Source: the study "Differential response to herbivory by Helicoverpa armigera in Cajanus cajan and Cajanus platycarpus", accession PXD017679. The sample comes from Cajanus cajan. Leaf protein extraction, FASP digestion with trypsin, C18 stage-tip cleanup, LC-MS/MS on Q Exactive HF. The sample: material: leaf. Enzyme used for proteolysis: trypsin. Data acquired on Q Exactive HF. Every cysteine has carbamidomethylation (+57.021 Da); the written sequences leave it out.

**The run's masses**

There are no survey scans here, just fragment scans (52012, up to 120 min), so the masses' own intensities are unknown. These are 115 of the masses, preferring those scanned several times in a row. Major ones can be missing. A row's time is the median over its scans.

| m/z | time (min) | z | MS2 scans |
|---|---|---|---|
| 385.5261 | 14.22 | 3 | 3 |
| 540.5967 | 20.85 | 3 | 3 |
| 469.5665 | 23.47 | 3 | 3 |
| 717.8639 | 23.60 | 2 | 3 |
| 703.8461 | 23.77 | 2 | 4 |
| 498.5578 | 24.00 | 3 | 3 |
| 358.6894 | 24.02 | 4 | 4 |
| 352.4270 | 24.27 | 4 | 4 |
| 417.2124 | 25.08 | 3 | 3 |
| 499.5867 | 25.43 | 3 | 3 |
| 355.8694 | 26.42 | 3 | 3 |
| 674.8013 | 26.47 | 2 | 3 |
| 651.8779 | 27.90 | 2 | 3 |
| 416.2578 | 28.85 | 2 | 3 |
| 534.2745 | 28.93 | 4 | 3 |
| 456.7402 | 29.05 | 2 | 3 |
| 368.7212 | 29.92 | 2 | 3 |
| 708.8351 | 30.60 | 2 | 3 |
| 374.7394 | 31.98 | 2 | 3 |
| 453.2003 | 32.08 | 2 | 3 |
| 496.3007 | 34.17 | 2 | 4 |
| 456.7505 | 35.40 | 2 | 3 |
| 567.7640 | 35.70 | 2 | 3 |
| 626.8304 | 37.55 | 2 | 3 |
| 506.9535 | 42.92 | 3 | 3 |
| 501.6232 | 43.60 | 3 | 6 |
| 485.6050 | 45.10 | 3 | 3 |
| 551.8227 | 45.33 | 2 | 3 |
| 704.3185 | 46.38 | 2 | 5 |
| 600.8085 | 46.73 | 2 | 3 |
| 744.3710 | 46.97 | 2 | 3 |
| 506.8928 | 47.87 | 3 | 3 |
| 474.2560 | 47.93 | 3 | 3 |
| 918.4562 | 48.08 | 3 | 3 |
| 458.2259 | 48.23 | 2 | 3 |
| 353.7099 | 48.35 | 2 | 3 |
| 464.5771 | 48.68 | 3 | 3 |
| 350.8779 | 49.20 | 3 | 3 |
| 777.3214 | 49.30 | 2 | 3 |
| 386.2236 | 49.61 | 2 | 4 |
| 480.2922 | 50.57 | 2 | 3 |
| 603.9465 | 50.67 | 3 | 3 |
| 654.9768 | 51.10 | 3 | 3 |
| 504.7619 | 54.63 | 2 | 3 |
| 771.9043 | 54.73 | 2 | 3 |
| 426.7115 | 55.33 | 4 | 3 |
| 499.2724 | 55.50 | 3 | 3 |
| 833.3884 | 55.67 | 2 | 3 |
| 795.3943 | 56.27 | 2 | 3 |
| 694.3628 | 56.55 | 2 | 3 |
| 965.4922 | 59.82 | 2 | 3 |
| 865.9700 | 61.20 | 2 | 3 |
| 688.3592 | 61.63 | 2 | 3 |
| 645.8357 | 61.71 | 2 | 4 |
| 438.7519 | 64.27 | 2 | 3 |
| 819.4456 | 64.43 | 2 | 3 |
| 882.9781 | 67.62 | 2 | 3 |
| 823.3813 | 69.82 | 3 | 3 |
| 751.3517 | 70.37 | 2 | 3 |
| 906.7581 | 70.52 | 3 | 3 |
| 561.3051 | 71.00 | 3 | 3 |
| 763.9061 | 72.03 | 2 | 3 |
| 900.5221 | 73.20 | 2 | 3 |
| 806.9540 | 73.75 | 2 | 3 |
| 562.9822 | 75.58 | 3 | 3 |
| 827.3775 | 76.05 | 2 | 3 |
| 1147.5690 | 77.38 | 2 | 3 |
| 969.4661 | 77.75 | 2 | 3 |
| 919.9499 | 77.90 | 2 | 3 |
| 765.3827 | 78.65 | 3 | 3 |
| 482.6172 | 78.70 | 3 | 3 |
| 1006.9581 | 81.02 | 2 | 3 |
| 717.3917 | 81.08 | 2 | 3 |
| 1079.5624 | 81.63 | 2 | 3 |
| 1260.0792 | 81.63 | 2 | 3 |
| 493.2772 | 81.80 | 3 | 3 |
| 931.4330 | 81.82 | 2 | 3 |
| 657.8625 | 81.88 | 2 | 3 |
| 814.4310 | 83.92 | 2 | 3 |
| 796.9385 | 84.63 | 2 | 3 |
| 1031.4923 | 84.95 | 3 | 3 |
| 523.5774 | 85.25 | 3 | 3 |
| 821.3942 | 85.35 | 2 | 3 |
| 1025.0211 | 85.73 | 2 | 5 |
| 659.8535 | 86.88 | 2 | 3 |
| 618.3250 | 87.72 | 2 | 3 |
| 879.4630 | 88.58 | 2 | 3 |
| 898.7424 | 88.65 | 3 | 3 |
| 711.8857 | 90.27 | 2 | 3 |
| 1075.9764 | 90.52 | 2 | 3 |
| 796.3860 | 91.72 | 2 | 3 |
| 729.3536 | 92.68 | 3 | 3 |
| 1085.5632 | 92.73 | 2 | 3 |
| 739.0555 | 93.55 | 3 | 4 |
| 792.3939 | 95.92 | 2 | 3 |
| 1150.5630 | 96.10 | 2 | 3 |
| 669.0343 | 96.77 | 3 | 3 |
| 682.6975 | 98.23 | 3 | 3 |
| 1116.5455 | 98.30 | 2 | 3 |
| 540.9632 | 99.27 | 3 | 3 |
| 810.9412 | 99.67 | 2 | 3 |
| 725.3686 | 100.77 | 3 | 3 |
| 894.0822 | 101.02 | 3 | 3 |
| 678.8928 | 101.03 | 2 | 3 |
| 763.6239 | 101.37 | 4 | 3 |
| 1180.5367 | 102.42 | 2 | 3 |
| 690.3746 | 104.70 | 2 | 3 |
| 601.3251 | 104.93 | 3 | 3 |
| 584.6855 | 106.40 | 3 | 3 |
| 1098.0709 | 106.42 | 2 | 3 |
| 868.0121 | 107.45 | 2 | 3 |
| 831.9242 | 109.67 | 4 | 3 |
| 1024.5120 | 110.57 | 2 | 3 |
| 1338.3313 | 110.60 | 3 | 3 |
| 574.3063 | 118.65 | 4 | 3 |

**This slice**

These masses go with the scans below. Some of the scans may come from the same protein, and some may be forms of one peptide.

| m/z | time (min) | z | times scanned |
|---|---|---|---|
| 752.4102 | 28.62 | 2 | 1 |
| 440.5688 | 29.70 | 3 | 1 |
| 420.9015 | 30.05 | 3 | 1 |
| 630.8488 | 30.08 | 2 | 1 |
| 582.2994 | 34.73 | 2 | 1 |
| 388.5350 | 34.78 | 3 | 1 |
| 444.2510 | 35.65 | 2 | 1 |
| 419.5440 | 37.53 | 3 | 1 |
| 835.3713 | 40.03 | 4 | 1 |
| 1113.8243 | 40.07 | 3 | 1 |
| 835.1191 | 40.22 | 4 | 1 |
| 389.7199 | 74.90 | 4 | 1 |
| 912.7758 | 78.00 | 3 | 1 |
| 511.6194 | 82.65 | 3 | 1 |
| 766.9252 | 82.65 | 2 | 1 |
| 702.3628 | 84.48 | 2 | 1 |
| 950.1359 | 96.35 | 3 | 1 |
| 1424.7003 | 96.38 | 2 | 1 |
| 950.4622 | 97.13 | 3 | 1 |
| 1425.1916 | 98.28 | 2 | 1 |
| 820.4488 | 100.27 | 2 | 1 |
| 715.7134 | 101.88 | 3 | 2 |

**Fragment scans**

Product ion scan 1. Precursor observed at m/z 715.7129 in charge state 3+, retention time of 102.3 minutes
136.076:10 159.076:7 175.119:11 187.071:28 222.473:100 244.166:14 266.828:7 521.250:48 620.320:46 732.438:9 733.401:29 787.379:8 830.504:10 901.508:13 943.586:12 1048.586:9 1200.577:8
Proposed peptide: DANISIKDVDEVLLVGGMTR (prob. 90%)
Annotation:
521.250  y5
620.320  y6
733.401  y7
187.071  b2
175.119  y1
1200.577  b11
159.076  a2

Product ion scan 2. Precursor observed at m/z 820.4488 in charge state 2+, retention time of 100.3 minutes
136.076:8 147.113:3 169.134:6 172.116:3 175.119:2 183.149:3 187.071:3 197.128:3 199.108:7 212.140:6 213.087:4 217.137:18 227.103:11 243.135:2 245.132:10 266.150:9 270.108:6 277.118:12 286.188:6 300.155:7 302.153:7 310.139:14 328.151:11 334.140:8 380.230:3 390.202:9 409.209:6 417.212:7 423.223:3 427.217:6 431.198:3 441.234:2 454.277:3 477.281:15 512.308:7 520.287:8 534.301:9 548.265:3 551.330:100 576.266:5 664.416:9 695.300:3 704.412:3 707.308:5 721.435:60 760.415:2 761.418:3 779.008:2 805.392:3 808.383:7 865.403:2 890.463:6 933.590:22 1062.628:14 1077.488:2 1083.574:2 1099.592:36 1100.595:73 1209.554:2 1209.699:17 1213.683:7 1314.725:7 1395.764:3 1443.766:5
Proposed peptide: MLGEFELVGIPPAPR(+14.02) (prob. 70%)
Annotation:
551.330  y5
721.435  y7
933.590  y9
217.137  a2
1209.699  y11
1062.628  y10
277.118  EF internal
245.132  b2
390.202  FEL internal
664.416  y6
534.301  y5-17
266.150  PPA internal
334.140  GEF internal
302.153  b3
300.155  LGE internal
286.188  y2
707.308  b6
1395.764  y13
431.198  b4
454.277  y4
187.071  GE internal
704.412  y7-17
243.135  EL internal

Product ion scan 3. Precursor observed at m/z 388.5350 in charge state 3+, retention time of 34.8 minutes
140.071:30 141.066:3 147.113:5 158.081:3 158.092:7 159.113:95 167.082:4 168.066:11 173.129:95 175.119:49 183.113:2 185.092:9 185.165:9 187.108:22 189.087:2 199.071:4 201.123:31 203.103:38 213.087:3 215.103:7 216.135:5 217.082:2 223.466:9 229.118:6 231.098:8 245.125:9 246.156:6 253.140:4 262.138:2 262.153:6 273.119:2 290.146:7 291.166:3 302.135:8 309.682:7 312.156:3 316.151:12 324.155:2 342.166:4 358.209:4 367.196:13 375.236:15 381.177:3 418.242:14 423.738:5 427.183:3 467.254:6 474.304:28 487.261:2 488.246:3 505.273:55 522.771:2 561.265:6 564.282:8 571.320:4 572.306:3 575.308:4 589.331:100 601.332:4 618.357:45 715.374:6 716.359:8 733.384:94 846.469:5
Proposed peptide: TESIDLSKDR (prob. 99%)
Annotation:
733.384  y6
505.273  y4
175.119  y1
618.357  y5
203.103  a2
418.242  y3
367.196  y6^2
316.151  SID internal
231.098  b2
716.359  y6-17
158.092  y1-17
309.682  y5^2
290.146  y2
467.254  y8^2
715.374  y6-18
423.738  y7^2
846.469  y7
601.332  y5-17
253.140  y4^2
488.246  y4-17
213.087  b2-18
273.119  y2-17
522.771  y9-18^2
487.261  y4-18

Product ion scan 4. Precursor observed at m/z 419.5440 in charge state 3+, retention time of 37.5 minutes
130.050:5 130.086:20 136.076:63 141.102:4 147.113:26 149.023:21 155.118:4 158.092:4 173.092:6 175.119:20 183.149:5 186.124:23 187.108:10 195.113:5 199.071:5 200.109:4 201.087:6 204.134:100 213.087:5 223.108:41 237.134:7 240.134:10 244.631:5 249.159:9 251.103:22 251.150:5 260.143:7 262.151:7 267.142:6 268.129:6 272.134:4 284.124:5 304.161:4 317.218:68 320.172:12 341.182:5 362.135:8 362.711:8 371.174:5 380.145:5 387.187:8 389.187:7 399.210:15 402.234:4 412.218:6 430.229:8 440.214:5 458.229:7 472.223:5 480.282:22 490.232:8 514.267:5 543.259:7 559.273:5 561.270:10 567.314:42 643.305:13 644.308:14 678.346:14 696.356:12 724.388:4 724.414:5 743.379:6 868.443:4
Proposed peptide: MKETAESYLGK (prob. 99%)
Annotation:
204.134  y2
317.218  y3
136.076  imm(Y)
567.314  y5
223.108  SY-28 internal
147.113  y1
186.124  y2-18
480.282  y4
251.103  SY internal
130.086  y1-17
678.346  y6-18
696.356  y6
561.270  b5
187.108  y2-17
362.135  ESY-18 internal
490.232  b4
430.229  KETA internal
389.187  b3
260.143  b2
543.259  b5-18
201.087  AE internal
173.092  TA internal
371.174  b3-18
472.223  b4-18
380.145  ESY internal
272.134  b5-18^2
868.443  y8

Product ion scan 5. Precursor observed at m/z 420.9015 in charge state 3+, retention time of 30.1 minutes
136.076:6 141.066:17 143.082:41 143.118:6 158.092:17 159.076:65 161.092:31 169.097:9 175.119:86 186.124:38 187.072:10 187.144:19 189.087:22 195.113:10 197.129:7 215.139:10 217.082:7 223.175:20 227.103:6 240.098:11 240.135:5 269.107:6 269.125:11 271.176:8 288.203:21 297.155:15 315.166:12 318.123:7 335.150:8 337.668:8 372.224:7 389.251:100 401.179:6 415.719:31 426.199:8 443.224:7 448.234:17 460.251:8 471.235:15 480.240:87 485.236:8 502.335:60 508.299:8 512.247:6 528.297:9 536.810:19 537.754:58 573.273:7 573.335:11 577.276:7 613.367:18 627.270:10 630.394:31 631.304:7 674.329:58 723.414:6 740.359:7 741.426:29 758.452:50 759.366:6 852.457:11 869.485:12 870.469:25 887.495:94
Proposed peptide: STGKEQQITIR (prob. 99%)
Annotation:
389.251  y3
887.495  y7
175.119  y1
159.076  TG internal
502.335  y4
758.452  y6
186.124  y3-18^2
630.394  y5
161.092  a2
741.426  y6-17
870.469  y7-17
189.087  b2
288.203  y2
536.810  y9^2
187.144  IT-28 internal
613.367  y5-17
141.066  TG-18 internal
158.092  y1-17
297.155  GKE-18 internal
869.485  y7-18
315.166  GKE internal
215.139  IT internal
528.297  y9-17^2
485.236  b5-18
508.299  y8^2
271.176  y2-17
631.304  b6
443.224  GKEQ internal
372.224  y3-17
197.129  IT-18 internal
759.366  b7

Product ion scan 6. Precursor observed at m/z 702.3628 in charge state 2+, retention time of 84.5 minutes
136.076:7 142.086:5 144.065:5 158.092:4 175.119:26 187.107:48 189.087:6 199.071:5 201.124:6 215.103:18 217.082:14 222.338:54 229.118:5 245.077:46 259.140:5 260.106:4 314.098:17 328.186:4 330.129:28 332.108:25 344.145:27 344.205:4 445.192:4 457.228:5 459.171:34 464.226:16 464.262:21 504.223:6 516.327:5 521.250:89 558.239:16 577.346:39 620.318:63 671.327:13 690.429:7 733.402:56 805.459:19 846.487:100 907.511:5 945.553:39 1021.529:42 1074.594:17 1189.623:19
Compared with scan 1, this peptide measures about 741.41 Da lighter. Shared peaks include scan 1's y1, y5, y6 and y7. Shifted by that mass: scan 1's b11 to 459.171 (b4 here).
Proposed peptide: DVDEVLLVGGMTR (prob. 99%)
Annotation:
846.487  y8
521.250  y5
620.318  y6
733.402  y7
187.107  a2
245.077  DE internal
945.553  y9
459.171  b4
330.129  b3
344.145  VDE internal
175.119  y1
1189.623  y11
215.103  b2
1074.594  y10
558.239  b5
464.226  y4
217.082  DE-28 internal
671.327  b6
201.124  EV-28 internal
504.223  y5-17
229.118  EV internal
259.140  y2-17
457.228  DEVL internal
158.092  y1-17

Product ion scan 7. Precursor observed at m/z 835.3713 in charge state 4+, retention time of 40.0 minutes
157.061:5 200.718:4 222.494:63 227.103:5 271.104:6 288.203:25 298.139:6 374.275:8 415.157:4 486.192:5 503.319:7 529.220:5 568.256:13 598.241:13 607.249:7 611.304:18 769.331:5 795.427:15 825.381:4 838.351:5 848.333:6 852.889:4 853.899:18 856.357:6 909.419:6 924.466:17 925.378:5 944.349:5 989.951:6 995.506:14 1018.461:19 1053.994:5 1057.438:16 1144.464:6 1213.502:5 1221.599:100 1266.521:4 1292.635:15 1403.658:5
Proposed peptide: IGEHMSGGSSGGSSAGGSQGGGDQAPEAEYEEVKK picked at isotope +1 (prob. 99%)
Annotation:
1221.599  y10
1018.461  y20^2
853.899  y16^2
611.304  y10^2
924.466  y7
1057.438  b12
1292.635  y11
795.427  y6
995.506  y8
568.256  b5
374.275  y3
607.249  b14-18^2
503.319  y4
989.951  y19^2
1144.464  b13
298.139  APE internal
856.357  b9
909.419  y17-17^2
1213.502  b14-18
838.351  b9-18
1053.994  y21^2
529.220  b12^2
925.378  b10-18
227.103  PE internal
1403.658  y12-17
769.331  b8
825.381  y15^2

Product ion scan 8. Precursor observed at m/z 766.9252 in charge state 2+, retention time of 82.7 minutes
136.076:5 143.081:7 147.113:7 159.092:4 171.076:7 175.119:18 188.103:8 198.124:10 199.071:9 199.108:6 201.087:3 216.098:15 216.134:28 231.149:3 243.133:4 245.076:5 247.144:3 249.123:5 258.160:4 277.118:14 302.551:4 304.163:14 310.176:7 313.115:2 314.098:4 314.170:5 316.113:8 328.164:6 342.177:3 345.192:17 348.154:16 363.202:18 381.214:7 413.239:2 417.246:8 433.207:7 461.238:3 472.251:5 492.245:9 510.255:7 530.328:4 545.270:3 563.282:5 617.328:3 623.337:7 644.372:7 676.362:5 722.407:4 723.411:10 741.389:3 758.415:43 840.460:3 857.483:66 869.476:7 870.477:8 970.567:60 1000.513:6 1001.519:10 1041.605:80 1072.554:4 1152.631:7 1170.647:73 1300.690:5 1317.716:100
Proposed peptide: SKFEALVNNLIER (prob. 99%)
Annotation:
1317.716  y11
1041.605  y9
1170.647  y10
857.483  y7
970.567  y8
758.415  y6
216.134  b2
175.119  y1
363.202  b3
345.192  b3-18
348.154  FEA internal
304.163  y2
277.118  FE internal
723.411  y12^2
198.124  b2-18
492.245  b4
417.246  y3
644.372  y5
1152.631  y10-18
328.164  VNN internal
199.108  b2-17
314.170  EAL internal
249.123  FE-28 internal
563.282  b5
676.362  b6
1300.690  y11-17
243.133  IE internal
530.328  y4
201.087  EA internal
741.389  y6-17
342.177  NNL internal
545.270  b5-18
840.460  y7-17
461.238  FEAL internal
413.239  EALV internal
Probably mixed in: NTDEAMFVIEAYK, 2+, precursor 765.86. Ions: y1 147.113, b2 216.098, y2 310.176, y3 381.214, y4 510.255, y5 623.337, y6 722.407, y7 869.476, y8 1000.513

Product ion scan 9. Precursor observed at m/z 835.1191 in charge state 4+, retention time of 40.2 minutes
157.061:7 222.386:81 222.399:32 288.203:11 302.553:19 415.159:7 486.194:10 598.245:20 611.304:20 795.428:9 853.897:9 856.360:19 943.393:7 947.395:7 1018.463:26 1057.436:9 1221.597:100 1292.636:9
Proposed peptide: IGEHMSGGSSGGSSAGGSQGGGDQAPEAEYEEVKK (prob. 60%)
Annotation:
1221.597  y10
1018.463  y20^2
611.304  y10^2
856.360  b9
853.897  y16^2
795.428  y6
1292.636  y11
1057.436  b12
943.393  b10

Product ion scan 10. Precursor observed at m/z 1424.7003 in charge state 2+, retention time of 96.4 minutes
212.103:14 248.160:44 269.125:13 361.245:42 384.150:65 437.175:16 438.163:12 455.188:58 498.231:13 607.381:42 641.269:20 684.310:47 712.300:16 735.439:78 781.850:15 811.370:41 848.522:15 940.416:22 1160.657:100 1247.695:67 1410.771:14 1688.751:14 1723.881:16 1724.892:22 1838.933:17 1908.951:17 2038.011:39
Proposed peptide: APNGDAWVEANGQQYSPSQIGAFVLTK (prob. 98%)
Annotation:
1160.657  y11
735.439  y7
1247.695  y12
384.150  PNGD internal
455.188  b5
684.310  a7
248.160  y2
607.381  y5
361.245  y3
811.370  b8
2038.011  y19
940.416  b9
1724.892  y16 13C
641.269  PNGDAW internal
1908.951  y18
437.175  b5-18
712.300  b7
1723.881  y16
848.522  y8
212.103  PN internal
1688.751  b16
1410.771  y13
269.125  PNG internal
438.163  b5-17

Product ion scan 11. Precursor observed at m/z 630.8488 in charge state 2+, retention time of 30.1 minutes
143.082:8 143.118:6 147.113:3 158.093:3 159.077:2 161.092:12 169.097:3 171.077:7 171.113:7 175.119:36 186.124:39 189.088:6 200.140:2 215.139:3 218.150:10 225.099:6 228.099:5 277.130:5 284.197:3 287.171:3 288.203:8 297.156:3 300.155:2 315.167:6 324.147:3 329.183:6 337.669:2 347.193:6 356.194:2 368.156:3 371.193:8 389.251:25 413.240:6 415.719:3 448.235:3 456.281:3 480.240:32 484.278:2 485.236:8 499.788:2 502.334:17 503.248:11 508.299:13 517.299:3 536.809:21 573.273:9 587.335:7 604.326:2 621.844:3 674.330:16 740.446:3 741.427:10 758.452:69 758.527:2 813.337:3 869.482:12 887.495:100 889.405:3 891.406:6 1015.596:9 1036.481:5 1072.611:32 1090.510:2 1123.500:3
The same neutral mass as scan 5, in a different charge state and at about the same time. Shared peaks include scan 5's y1, y2, y3, y4, y6, y7, y8^2 and y9^2.
Proposed peptide: STGKEQQITIR (prob. 99%)
Annotation:
887.495  y7
758.452  y6
186.124  GK internal
175.119  y1
1072.611  y9
389.251  y3
536.809  y9^2
502.334  y4
508.299  y8^2
161.092  a2
869.482  y7-18
503.248  b5
741.427  y6-17
1015.596  y8
485.236  b5-18
288.203  y2
587.335  y10^2
171.077  b2-18
315.167  GKE internal
189.088  b2
228.099  b3-18
621.844  precursor-18^2
215.139  IT internal
158.093  y1-17
740.446  y6-18
456.281  QITI internal
297.156  GKE-18 internal
287.171  TGK internal
159.077  TG internal
356.194  b4-18
499.788  y8-17^2

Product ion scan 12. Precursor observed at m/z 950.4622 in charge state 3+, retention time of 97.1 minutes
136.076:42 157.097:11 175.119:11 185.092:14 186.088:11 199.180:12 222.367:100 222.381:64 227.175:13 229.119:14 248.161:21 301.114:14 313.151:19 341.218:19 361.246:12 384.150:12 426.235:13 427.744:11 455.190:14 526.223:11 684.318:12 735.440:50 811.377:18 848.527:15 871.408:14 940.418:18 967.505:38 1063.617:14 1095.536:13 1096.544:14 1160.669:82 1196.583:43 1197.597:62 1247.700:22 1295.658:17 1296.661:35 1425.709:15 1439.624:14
Compared with scan 10, the neutral mass is about 0.98 Da heavier. Recurring here: scan 10's b8, b9, y2, y3, y7, y8, y11 and y12.
Proposed peptide: APNGDAWVEAN(+0.98)GQQYSPSQIGAFVLTK (prob. 80%); else APNGDAWVEANGQQ(+0.98)YSPSQIGAFVLTK (prob. 5%)
Annotation for the first candidate:
1160.669  y11
735.440  y7
136.076  imm(Y)
1247.700  y12
248.161  y2
313.151  PSQ internal
940.418  b9
811.377  b8
848.527  y8
1063.617  y10
301.114  N(+0.98)GQ internal
1439.624  b14
455.190  b5
426.235  PSQI internal
361.246  y3
384.150  PNGD internal
526.223  b6

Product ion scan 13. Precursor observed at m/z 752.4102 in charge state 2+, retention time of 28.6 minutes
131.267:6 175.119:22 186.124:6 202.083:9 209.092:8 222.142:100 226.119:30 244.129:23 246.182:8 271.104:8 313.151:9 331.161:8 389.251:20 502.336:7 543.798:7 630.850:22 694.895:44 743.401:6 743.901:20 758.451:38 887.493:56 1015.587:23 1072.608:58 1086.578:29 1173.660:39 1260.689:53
Against scan 11, this peptide measures about 243.12 Da heavier. Recurring here: that scan's y1, y3, y4, y6, y7, y8 and y9.
Proposed peptide: DKSTGKEQQITIR (prob. 99%)
Annotation:
1072.608  y9
887.493  y7
1260.689  y11
694.895  y12^2
1173.660  y10
758.451  y6
226.119  b2-18
1015.587  y8
244.129  b2
630.850  y11^2
175.119  y1
743.901  precursor-17^2
389.251  y3
313.151  b3-18
331.161  b3
502.336  y4
743.401  precursor-18^2
186.124  GK internal

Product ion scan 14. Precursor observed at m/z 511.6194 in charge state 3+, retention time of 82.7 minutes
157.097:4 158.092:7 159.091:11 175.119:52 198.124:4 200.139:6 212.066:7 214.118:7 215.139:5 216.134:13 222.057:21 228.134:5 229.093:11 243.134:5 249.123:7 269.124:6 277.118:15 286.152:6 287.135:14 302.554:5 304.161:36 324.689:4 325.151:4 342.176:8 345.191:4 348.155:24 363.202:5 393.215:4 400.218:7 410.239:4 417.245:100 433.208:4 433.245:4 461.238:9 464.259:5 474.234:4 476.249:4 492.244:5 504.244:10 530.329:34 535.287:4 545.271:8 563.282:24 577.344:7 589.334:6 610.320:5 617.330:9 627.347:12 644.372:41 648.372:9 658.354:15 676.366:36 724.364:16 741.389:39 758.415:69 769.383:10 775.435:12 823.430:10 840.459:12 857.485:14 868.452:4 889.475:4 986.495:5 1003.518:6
The same neutral mass as scan 8, in a different charge state and at about the same time. Shared peaks include scan 8's b6, y1, y2, y3, y4, y5, y6 and y7.
Proposed peptide: SKFEALVNNLIER (prob. 99%)
Annotation:
417.245  y3
758.415  y6
175.119  y1
644.372  y5
741.389  y6-17
676.366  b6
304.161  y2
530.329  y4
348.155  FEA internal
563.282  b5
658.354  b6-18
277.118  FE internal
857.485  y7
287.135  y2-17
216.134  b2
840.459  y7-17
627.347  y5-17
775.435  b7
229.093  NN internal
648.372  a6
461.238  FEAL internal
342.176  NNL internal
545.271  b5-18
214.118  VN internal
158.092  y1-17
249.123  FE-28 internal
400.218  y3-17
200.139  NL-28 internal
286.152  y2-18
1003.518  b9
986.495  b9-17
492.244  b4
243.134  IE internal
228.134  NL internal
363.202  b3
215.139  IE-28 internal
889.475  b8
198.124  b2-18
345.191  b3-18
535.287  a5
476.249  KFEA internal
474.234  b4-18

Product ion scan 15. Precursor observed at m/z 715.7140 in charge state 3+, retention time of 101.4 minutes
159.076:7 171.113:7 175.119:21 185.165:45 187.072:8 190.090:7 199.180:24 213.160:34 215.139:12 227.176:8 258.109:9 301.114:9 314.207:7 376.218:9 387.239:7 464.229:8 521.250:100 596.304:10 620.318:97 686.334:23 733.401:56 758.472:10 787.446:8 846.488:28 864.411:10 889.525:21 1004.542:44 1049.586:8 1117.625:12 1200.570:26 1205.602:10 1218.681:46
The same precursor as scan 1. Shared peaks include that scan's b2, b11, y1, y5, y6 and y7.
Proposed peptide: DANISIKDVDEVLLVGGMTR (prob. 90%)
Annotation:
521.250  y5
620.318  y6
733.401  y7
846.488  y8
1200.570  b11
199.180  LL-28 internal
175.119  y1
596.304  b6-18
301.114  b3
187.072  b2
464.229  y4
227.176  LL internal
159.076  a2
Probably mixed in: VITLDMGLLVAGTK, 2+, precursor 715.92. Ions: b2 213.160, b3 314.207, y4 376.218, y8 758.472, y10 1004.542, y11 1117.625, y12 1218.681

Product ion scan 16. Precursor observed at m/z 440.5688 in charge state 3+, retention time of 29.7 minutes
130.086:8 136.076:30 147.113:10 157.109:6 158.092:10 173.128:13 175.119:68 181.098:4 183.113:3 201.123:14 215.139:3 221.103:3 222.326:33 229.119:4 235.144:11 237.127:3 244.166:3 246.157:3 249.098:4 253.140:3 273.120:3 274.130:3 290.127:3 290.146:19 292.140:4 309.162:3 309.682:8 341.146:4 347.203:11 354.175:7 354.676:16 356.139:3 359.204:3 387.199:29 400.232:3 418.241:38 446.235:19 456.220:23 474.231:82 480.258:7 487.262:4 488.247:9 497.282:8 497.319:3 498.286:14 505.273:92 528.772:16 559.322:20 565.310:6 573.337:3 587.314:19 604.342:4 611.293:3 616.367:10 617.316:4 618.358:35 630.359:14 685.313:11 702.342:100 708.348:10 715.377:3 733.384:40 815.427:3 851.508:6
Compared with scan 3, the neutral mass is about 156.10 Da heavier. Shared peaks include that scan's y1, y2, y3, y4, y4^2, y5, y5^2 and y6. Shifted by that mass: scan 3's b2 to 387.199 (b3 here).
Proposed peptide: RTESIDLSKDR (prob. 99%)
Annotation:
702.342  b6
505.273  y4
474.231  b4
175.119  y1
733.384  y6
418.241  y3
618.358  y5
387.199  b3
456.220  b4-18
559.322  a5
446.235  a4
587.314  b5
290.146  y2
201.123  SI internal
173.128  SI-28 internal
685.313  b6-17
158.092  y1-17
488.247  y4-17
309.682  y5^2
157.109  y1-18
487.262  y4-18
229.119  ID internal
715.377  y6-18
359.204  a3
273.120  y2-17
183.113  SI-18 internal
815.427  b7
253.140  y4^2
400.232  y3-18

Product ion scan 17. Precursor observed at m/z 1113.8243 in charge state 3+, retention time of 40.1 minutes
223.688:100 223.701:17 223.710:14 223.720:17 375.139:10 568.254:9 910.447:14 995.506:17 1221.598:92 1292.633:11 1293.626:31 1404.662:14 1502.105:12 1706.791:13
Proposed peptide: IGEHMSGGSSGGSSAGGSQGGGDQAPEAEYEEVKK picked at isotope +2 (prob. 60%)
Annotation:
1221.598  y10
1293.626  y11 13C
995.506  y8
1706.791  y16
1292.633  y11
568.254  b5

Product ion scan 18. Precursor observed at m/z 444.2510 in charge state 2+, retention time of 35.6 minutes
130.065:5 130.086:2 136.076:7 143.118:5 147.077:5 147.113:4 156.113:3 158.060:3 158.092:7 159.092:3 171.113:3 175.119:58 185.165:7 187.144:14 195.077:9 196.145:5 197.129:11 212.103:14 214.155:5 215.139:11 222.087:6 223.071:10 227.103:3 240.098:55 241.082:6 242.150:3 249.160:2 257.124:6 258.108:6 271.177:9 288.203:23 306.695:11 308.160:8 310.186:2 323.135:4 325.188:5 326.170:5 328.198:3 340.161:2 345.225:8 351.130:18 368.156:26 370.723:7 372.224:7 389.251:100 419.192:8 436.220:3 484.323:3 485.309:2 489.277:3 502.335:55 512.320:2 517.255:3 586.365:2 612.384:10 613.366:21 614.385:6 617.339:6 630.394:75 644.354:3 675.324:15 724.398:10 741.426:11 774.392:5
Compared with scan 5, the neutral mass is about 373.20 Da lighter. Recurring here: that scan's y1, y2, y3, y4 and y5. Shifted by that mass: scan 5's b6 to 258.108 (b2 here).
Proposed peptide: EQQITIR (prob. 99%)
Annotation:
389.251  y3
630.394  y5
175.119  y1
240.098  b2-18
502.335  y4
368.156  b3-18
288.203  y2
613.366  y5-17
187.144  IT-28 internal
741.426  y6-17
197.129  IT-18 internal
306.695  y5-18^2
215.139  IT internal
612.384  y5-18
271.177  y2-17
370.723  y6-18^2
372.224  y3-17
158.092  y1-17
258.108  b2
257.124  QQ internal
241.082  b2-17
214.155  QI-28 internal
484.323  y4-18
242.150  QI internal
485.309  y4-17

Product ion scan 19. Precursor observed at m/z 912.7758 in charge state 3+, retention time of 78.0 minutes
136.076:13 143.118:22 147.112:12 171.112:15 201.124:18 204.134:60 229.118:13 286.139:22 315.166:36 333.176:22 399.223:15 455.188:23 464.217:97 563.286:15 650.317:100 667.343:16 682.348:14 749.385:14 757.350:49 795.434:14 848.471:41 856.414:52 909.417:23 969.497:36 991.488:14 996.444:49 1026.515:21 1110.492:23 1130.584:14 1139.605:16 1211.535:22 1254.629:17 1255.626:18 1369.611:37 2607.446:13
Proposed peptide: SSKPAGNDVIGIDLGTTNSCVSVMEGK (prob. 99%)
Annotation:
650.317  y6
464.217  y4
204.134  y2
856.414  b9
996.444  y9
757.350  b8
1369.611  y13
315.166  y3-18
969.497  b10
1110.492  y10
455.188  PAGND internal
909.417  y8
1211.535  y11
333.176  y3
143.118  IG-28 internal
286.139  b3-17
1026.515  b11
1255.626  b13 13C
201.124  ID-28 internal
1254.629  b13
1139.605  b12
399.223  IGID internal
171.112  IG internal
563.286  y5
749.385  y7
229.118  ID internal
147.112  y1

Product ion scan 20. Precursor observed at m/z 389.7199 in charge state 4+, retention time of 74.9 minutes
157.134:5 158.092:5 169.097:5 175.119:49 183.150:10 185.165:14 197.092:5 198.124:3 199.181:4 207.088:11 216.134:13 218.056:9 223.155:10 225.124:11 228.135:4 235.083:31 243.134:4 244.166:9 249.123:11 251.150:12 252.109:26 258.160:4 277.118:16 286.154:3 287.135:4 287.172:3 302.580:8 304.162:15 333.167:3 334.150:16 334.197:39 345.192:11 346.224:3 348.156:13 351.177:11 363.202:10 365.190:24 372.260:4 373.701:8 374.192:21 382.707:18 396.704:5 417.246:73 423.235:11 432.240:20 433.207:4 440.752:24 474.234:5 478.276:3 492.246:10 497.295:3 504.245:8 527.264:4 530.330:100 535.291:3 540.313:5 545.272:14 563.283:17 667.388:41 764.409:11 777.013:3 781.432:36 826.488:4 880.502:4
Proposed peptide: SKFEALVNHLIER (prob. 99%)
Annotation:
530.330  y4
417.246  y3
175.119  y1
667.388  y5
334.197  y5^2
781.432  y6
252.109  NH internal
440.752  y7^2
432.240  y7-17^2
382.707  y6-17^2
563.283  b5
277.118  FE internal
304.162  y2
545.272  b5-18
348.156  FEA internal
216.134  b2
251.150  HL internal
345.192  b3-18
225.124  IE-18 internal
764.409  y6-17
351.177  VNH internal
249.123  FE-28 internal
223.155  HL-28 internal
363.202  b3
492.246  b4
474.234  b4-18
158.092  y1-17
880.502  y7
287.135  y2-17
243.134  IE internal
286.154  y2-18
497.295  y8^2
535.291  a5
198.124  b2-18
478.276  NHLI internal

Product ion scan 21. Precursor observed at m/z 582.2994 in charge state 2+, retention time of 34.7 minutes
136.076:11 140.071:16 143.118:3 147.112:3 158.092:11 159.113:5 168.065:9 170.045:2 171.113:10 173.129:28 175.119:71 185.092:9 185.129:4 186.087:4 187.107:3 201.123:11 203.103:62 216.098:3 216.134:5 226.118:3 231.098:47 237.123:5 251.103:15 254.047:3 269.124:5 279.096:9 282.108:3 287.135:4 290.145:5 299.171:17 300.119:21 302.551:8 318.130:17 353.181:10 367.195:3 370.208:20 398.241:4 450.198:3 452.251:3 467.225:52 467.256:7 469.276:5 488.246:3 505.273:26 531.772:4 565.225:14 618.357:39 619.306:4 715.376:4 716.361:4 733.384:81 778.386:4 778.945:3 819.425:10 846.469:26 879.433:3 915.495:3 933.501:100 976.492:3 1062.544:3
Same neutral mass as scan 3, in a different charge state and at about the same time. Recurring here: scan 3's y1, y2, y4, y5, y6, y6^2, y7 and y8^2.
Proposed peptide: TESIDLSKDR (prob. 99%)
Annotation:
933.501  y8
733.384  y6
175.119  y1
203.103  a2
231.098  b2
618.357  y5
173.129  SI-28 internal
846.469  y7
505.273  y4
300.119  b3-18
318.130  b3
158.092  y1-17
201.123  SI internal
467.256  y8^2
290.145  y2
216.134  SK internal
715.376  y6-18
716.361  y6-17
531.772  y9^2
1062.544  y9
488.246  y4-17
367.195  y6^2
915.495  y8-18

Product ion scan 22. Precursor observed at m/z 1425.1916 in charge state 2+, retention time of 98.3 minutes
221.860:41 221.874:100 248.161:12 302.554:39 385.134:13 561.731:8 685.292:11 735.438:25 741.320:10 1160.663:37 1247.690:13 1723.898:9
Proposed peptide: APNGDAWVEAN(+0.98)GQQYSPSQIGAFVLTK (prob. 30%); else APN(+0.98)GDAWVEANGQQYSPSQIGAFVLTK (prob. 30%)
Annotation for the first candidate:
1160.663  y11
735.438  y7
1247.690  y12
248.161  y2
1723.898  y16

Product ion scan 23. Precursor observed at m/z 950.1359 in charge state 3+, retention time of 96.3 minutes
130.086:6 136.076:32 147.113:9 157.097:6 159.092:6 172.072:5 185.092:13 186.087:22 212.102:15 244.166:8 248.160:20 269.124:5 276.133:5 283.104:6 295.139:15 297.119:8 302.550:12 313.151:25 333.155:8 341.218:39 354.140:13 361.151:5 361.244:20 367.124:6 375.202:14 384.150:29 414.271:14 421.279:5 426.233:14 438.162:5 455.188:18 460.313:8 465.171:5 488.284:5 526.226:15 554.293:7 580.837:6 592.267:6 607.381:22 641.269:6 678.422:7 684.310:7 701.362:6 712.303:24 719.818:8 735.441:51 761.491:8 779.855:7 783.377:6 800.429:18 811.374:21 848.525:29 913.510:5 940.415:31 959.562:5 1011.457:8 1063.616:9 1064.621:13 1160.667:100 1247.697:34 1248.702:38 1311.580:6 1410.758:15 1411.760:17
Same neutral mass as scan 10, in a different charge state and at about the same time. Recurring here: scan 10's y2, y3, y5, y7, y8, y11, y12 and y13.
Proposed peptide: APNGDAWVEANGQQYSPSQIGAFVLTK (prob. 99%)
Annotation:
1160.667  y11
735.441  y7
1248.702  y12 13C
1247.697  y12
136.076  imm(Y)
940.415  b9
848.525  y8
384.150  PNGD internal
313.151  PSQ internal
712.303  b7
607.381  y5
186.087  AN internal
811.374  b8
361.244  y3
248.160  y2
455.188  b5
1411.760  y13 13C
295.139  PSQ-18 internal
212.102  PN internal
1410.758  y13
526.226  b6
426.233  PSQI internal
375.202  GAFV internal
185.092  SP internal
147.113  y1
1063.616  y10
460.313  y4
1011.457  b10
554.293  PSQIGA internal
684.310  a7
678.422  y6
580.837  y11^2
641.269  PNGDAW internal
783.377  a8
130.086  y1-17
159.092  imm(W)
157.097  SP-28 internal
276.133  GAF internal
172.072  NG internal
438.162  b5-17
959.562  y9-17
269.124  PNG internal

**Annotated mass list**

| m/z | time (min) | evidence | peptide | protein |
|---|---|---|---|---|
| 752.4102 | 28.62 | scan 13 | DKSTGKEQQITIR | Heat shock 70 kDa protein, mitochondrial (A0A151SQZ2) |
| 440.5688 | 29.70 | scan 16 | RTESIDLSKDR | Heat shock 70 kDa protein, mitochondrial (A0A151SQZ2) |
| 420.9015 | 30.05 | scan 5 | STGKEQQITIR | Heat shock 70 kDa protein, mitochondrial (A0A151SQZ2) |
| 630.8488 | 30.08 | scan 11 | STGKEQQITIR | Heat shock 70 kDa protein, mitochondrial (A0A151SQZ2) |
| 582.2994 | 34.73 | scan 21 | TESIDLSKDR | Heat shock 70 kDa protein, mitochondrial (A0A151SQZ2) |
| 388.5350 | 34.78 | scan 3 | TESIDLSKDR | Heat shock 70 kDa protein, mitochondrial (A0A151SQZ2) |
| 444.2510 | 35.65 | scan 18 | EQQITIR | Heat shock 70 kDa protein, mitochondrial (A0A151SQZ2) |
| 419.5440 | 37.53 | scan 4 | MKETAESYLGK | Heat shock 70 kDa protein, mitochondrial (A0A151SQZ2) |
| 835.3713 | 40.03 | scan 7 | IGEHMSGGSSGGSSAGGSQGGGDQAPEAEYEEVKK picked at isotope +1 | a variant or close relative of Heat shock 70 kDa protein, mitochondrial (A0A151SQZ2) |
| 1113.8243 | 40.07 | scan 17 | IGEHMSGGSSGGSSAGGSQGGGDQAPEAEYEEVKK picked at isotope +2 (uncertain) | a variant or close relative of Heat shock 70 kDa protein, mitochondrial (A0A151SQZ2), if the peptide is right |
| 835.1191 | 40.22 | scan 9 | IGEHMSGGSSGGSSAGGSQGGGDQAPEAEYEEVKK (uncertain) | a variant or close relative of Heat shock 70 kDa protein, mitochondrial (A0A151SQZ2), if the peptide is right |
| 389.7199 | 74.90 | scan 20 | SKFEALVNHLIER | Heat shock 70 kDa protein, mitochondrial (A0A151SQZ2) |
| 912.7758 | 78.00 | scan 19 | SSKPAGNDVIGIDLGTTNSCVSVMEGK | Heat shock 70 kDa protein, mitochondrial (A0A151SQZ2) |
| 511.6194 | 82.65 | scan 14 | SKFEALVNNLIER | a variant or close relative of Heat shock 70 kDa protein, mitochondrial (A0A151SQZ2) |
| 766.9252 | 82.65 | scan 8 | SKFEALVNNLIER | a variant or close relative of Heat shock 70 kDa protein, mitochondrial (A0A151SQZ2) |
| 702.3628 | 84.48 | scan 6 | DVDEVLLVGGMTR | a variant or close relative of Heat shock 70 kDa protein, mitochondrial (A0A151SQZ2) |
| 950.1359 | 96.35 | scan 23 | APNGDAWVEANGQQYSPSQIGAFVLTK | Heat shock 70 kDa protein, mitochondrial (A0A151SQZ2) |
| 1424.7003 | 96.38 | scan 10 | APNGDAWVEANGQQYSPSQIGAFVLTK | Heat shock 70 kDa protein, mitochondrial (A0A151SQZ2) |
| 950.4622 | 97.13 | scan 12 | APNGDAWVEAN(+0.98)GQQYSPSQIGAFVLTK (uncertain) | Heat shock 70 kDa protein, mitochondrial (A0A151SQZ2) |
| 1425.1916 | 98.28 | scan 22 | APNGDAWVEAN(+0.98)GQQYSPSQIGAFVLTK (only a guess) | Heat shock 70 kDa protein, mitochondrial (A0A151SQZ2), if the peptide is right |
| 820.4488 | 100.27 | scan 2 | MLGEFELVGIPPAPR(+14.02) (uncertain) | Heat shock 70 kDa protein, mitochondrial (A0A151SQZ2), if the peptide is right |
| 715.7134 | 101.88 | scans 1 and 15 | DANISIKDVDEVLLVGGMTR | a variant or close relative of Heat shock 70 kDa protein, mitochondrial (A0A151SQZ2) |

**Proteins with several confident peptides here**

- Scans 1, 3, 4, 5, 6, 7, 8, 10, 11, 12, 13, 14, 15, 16, 18, 19, 20, 21 and 23: 13 peptides of Heat shock 70 kDa protein, mitochondrial (KK1_003471, A0A151SQZ2) or of its close relatives. Scans 2, 9, 17 and 22 may belong here too.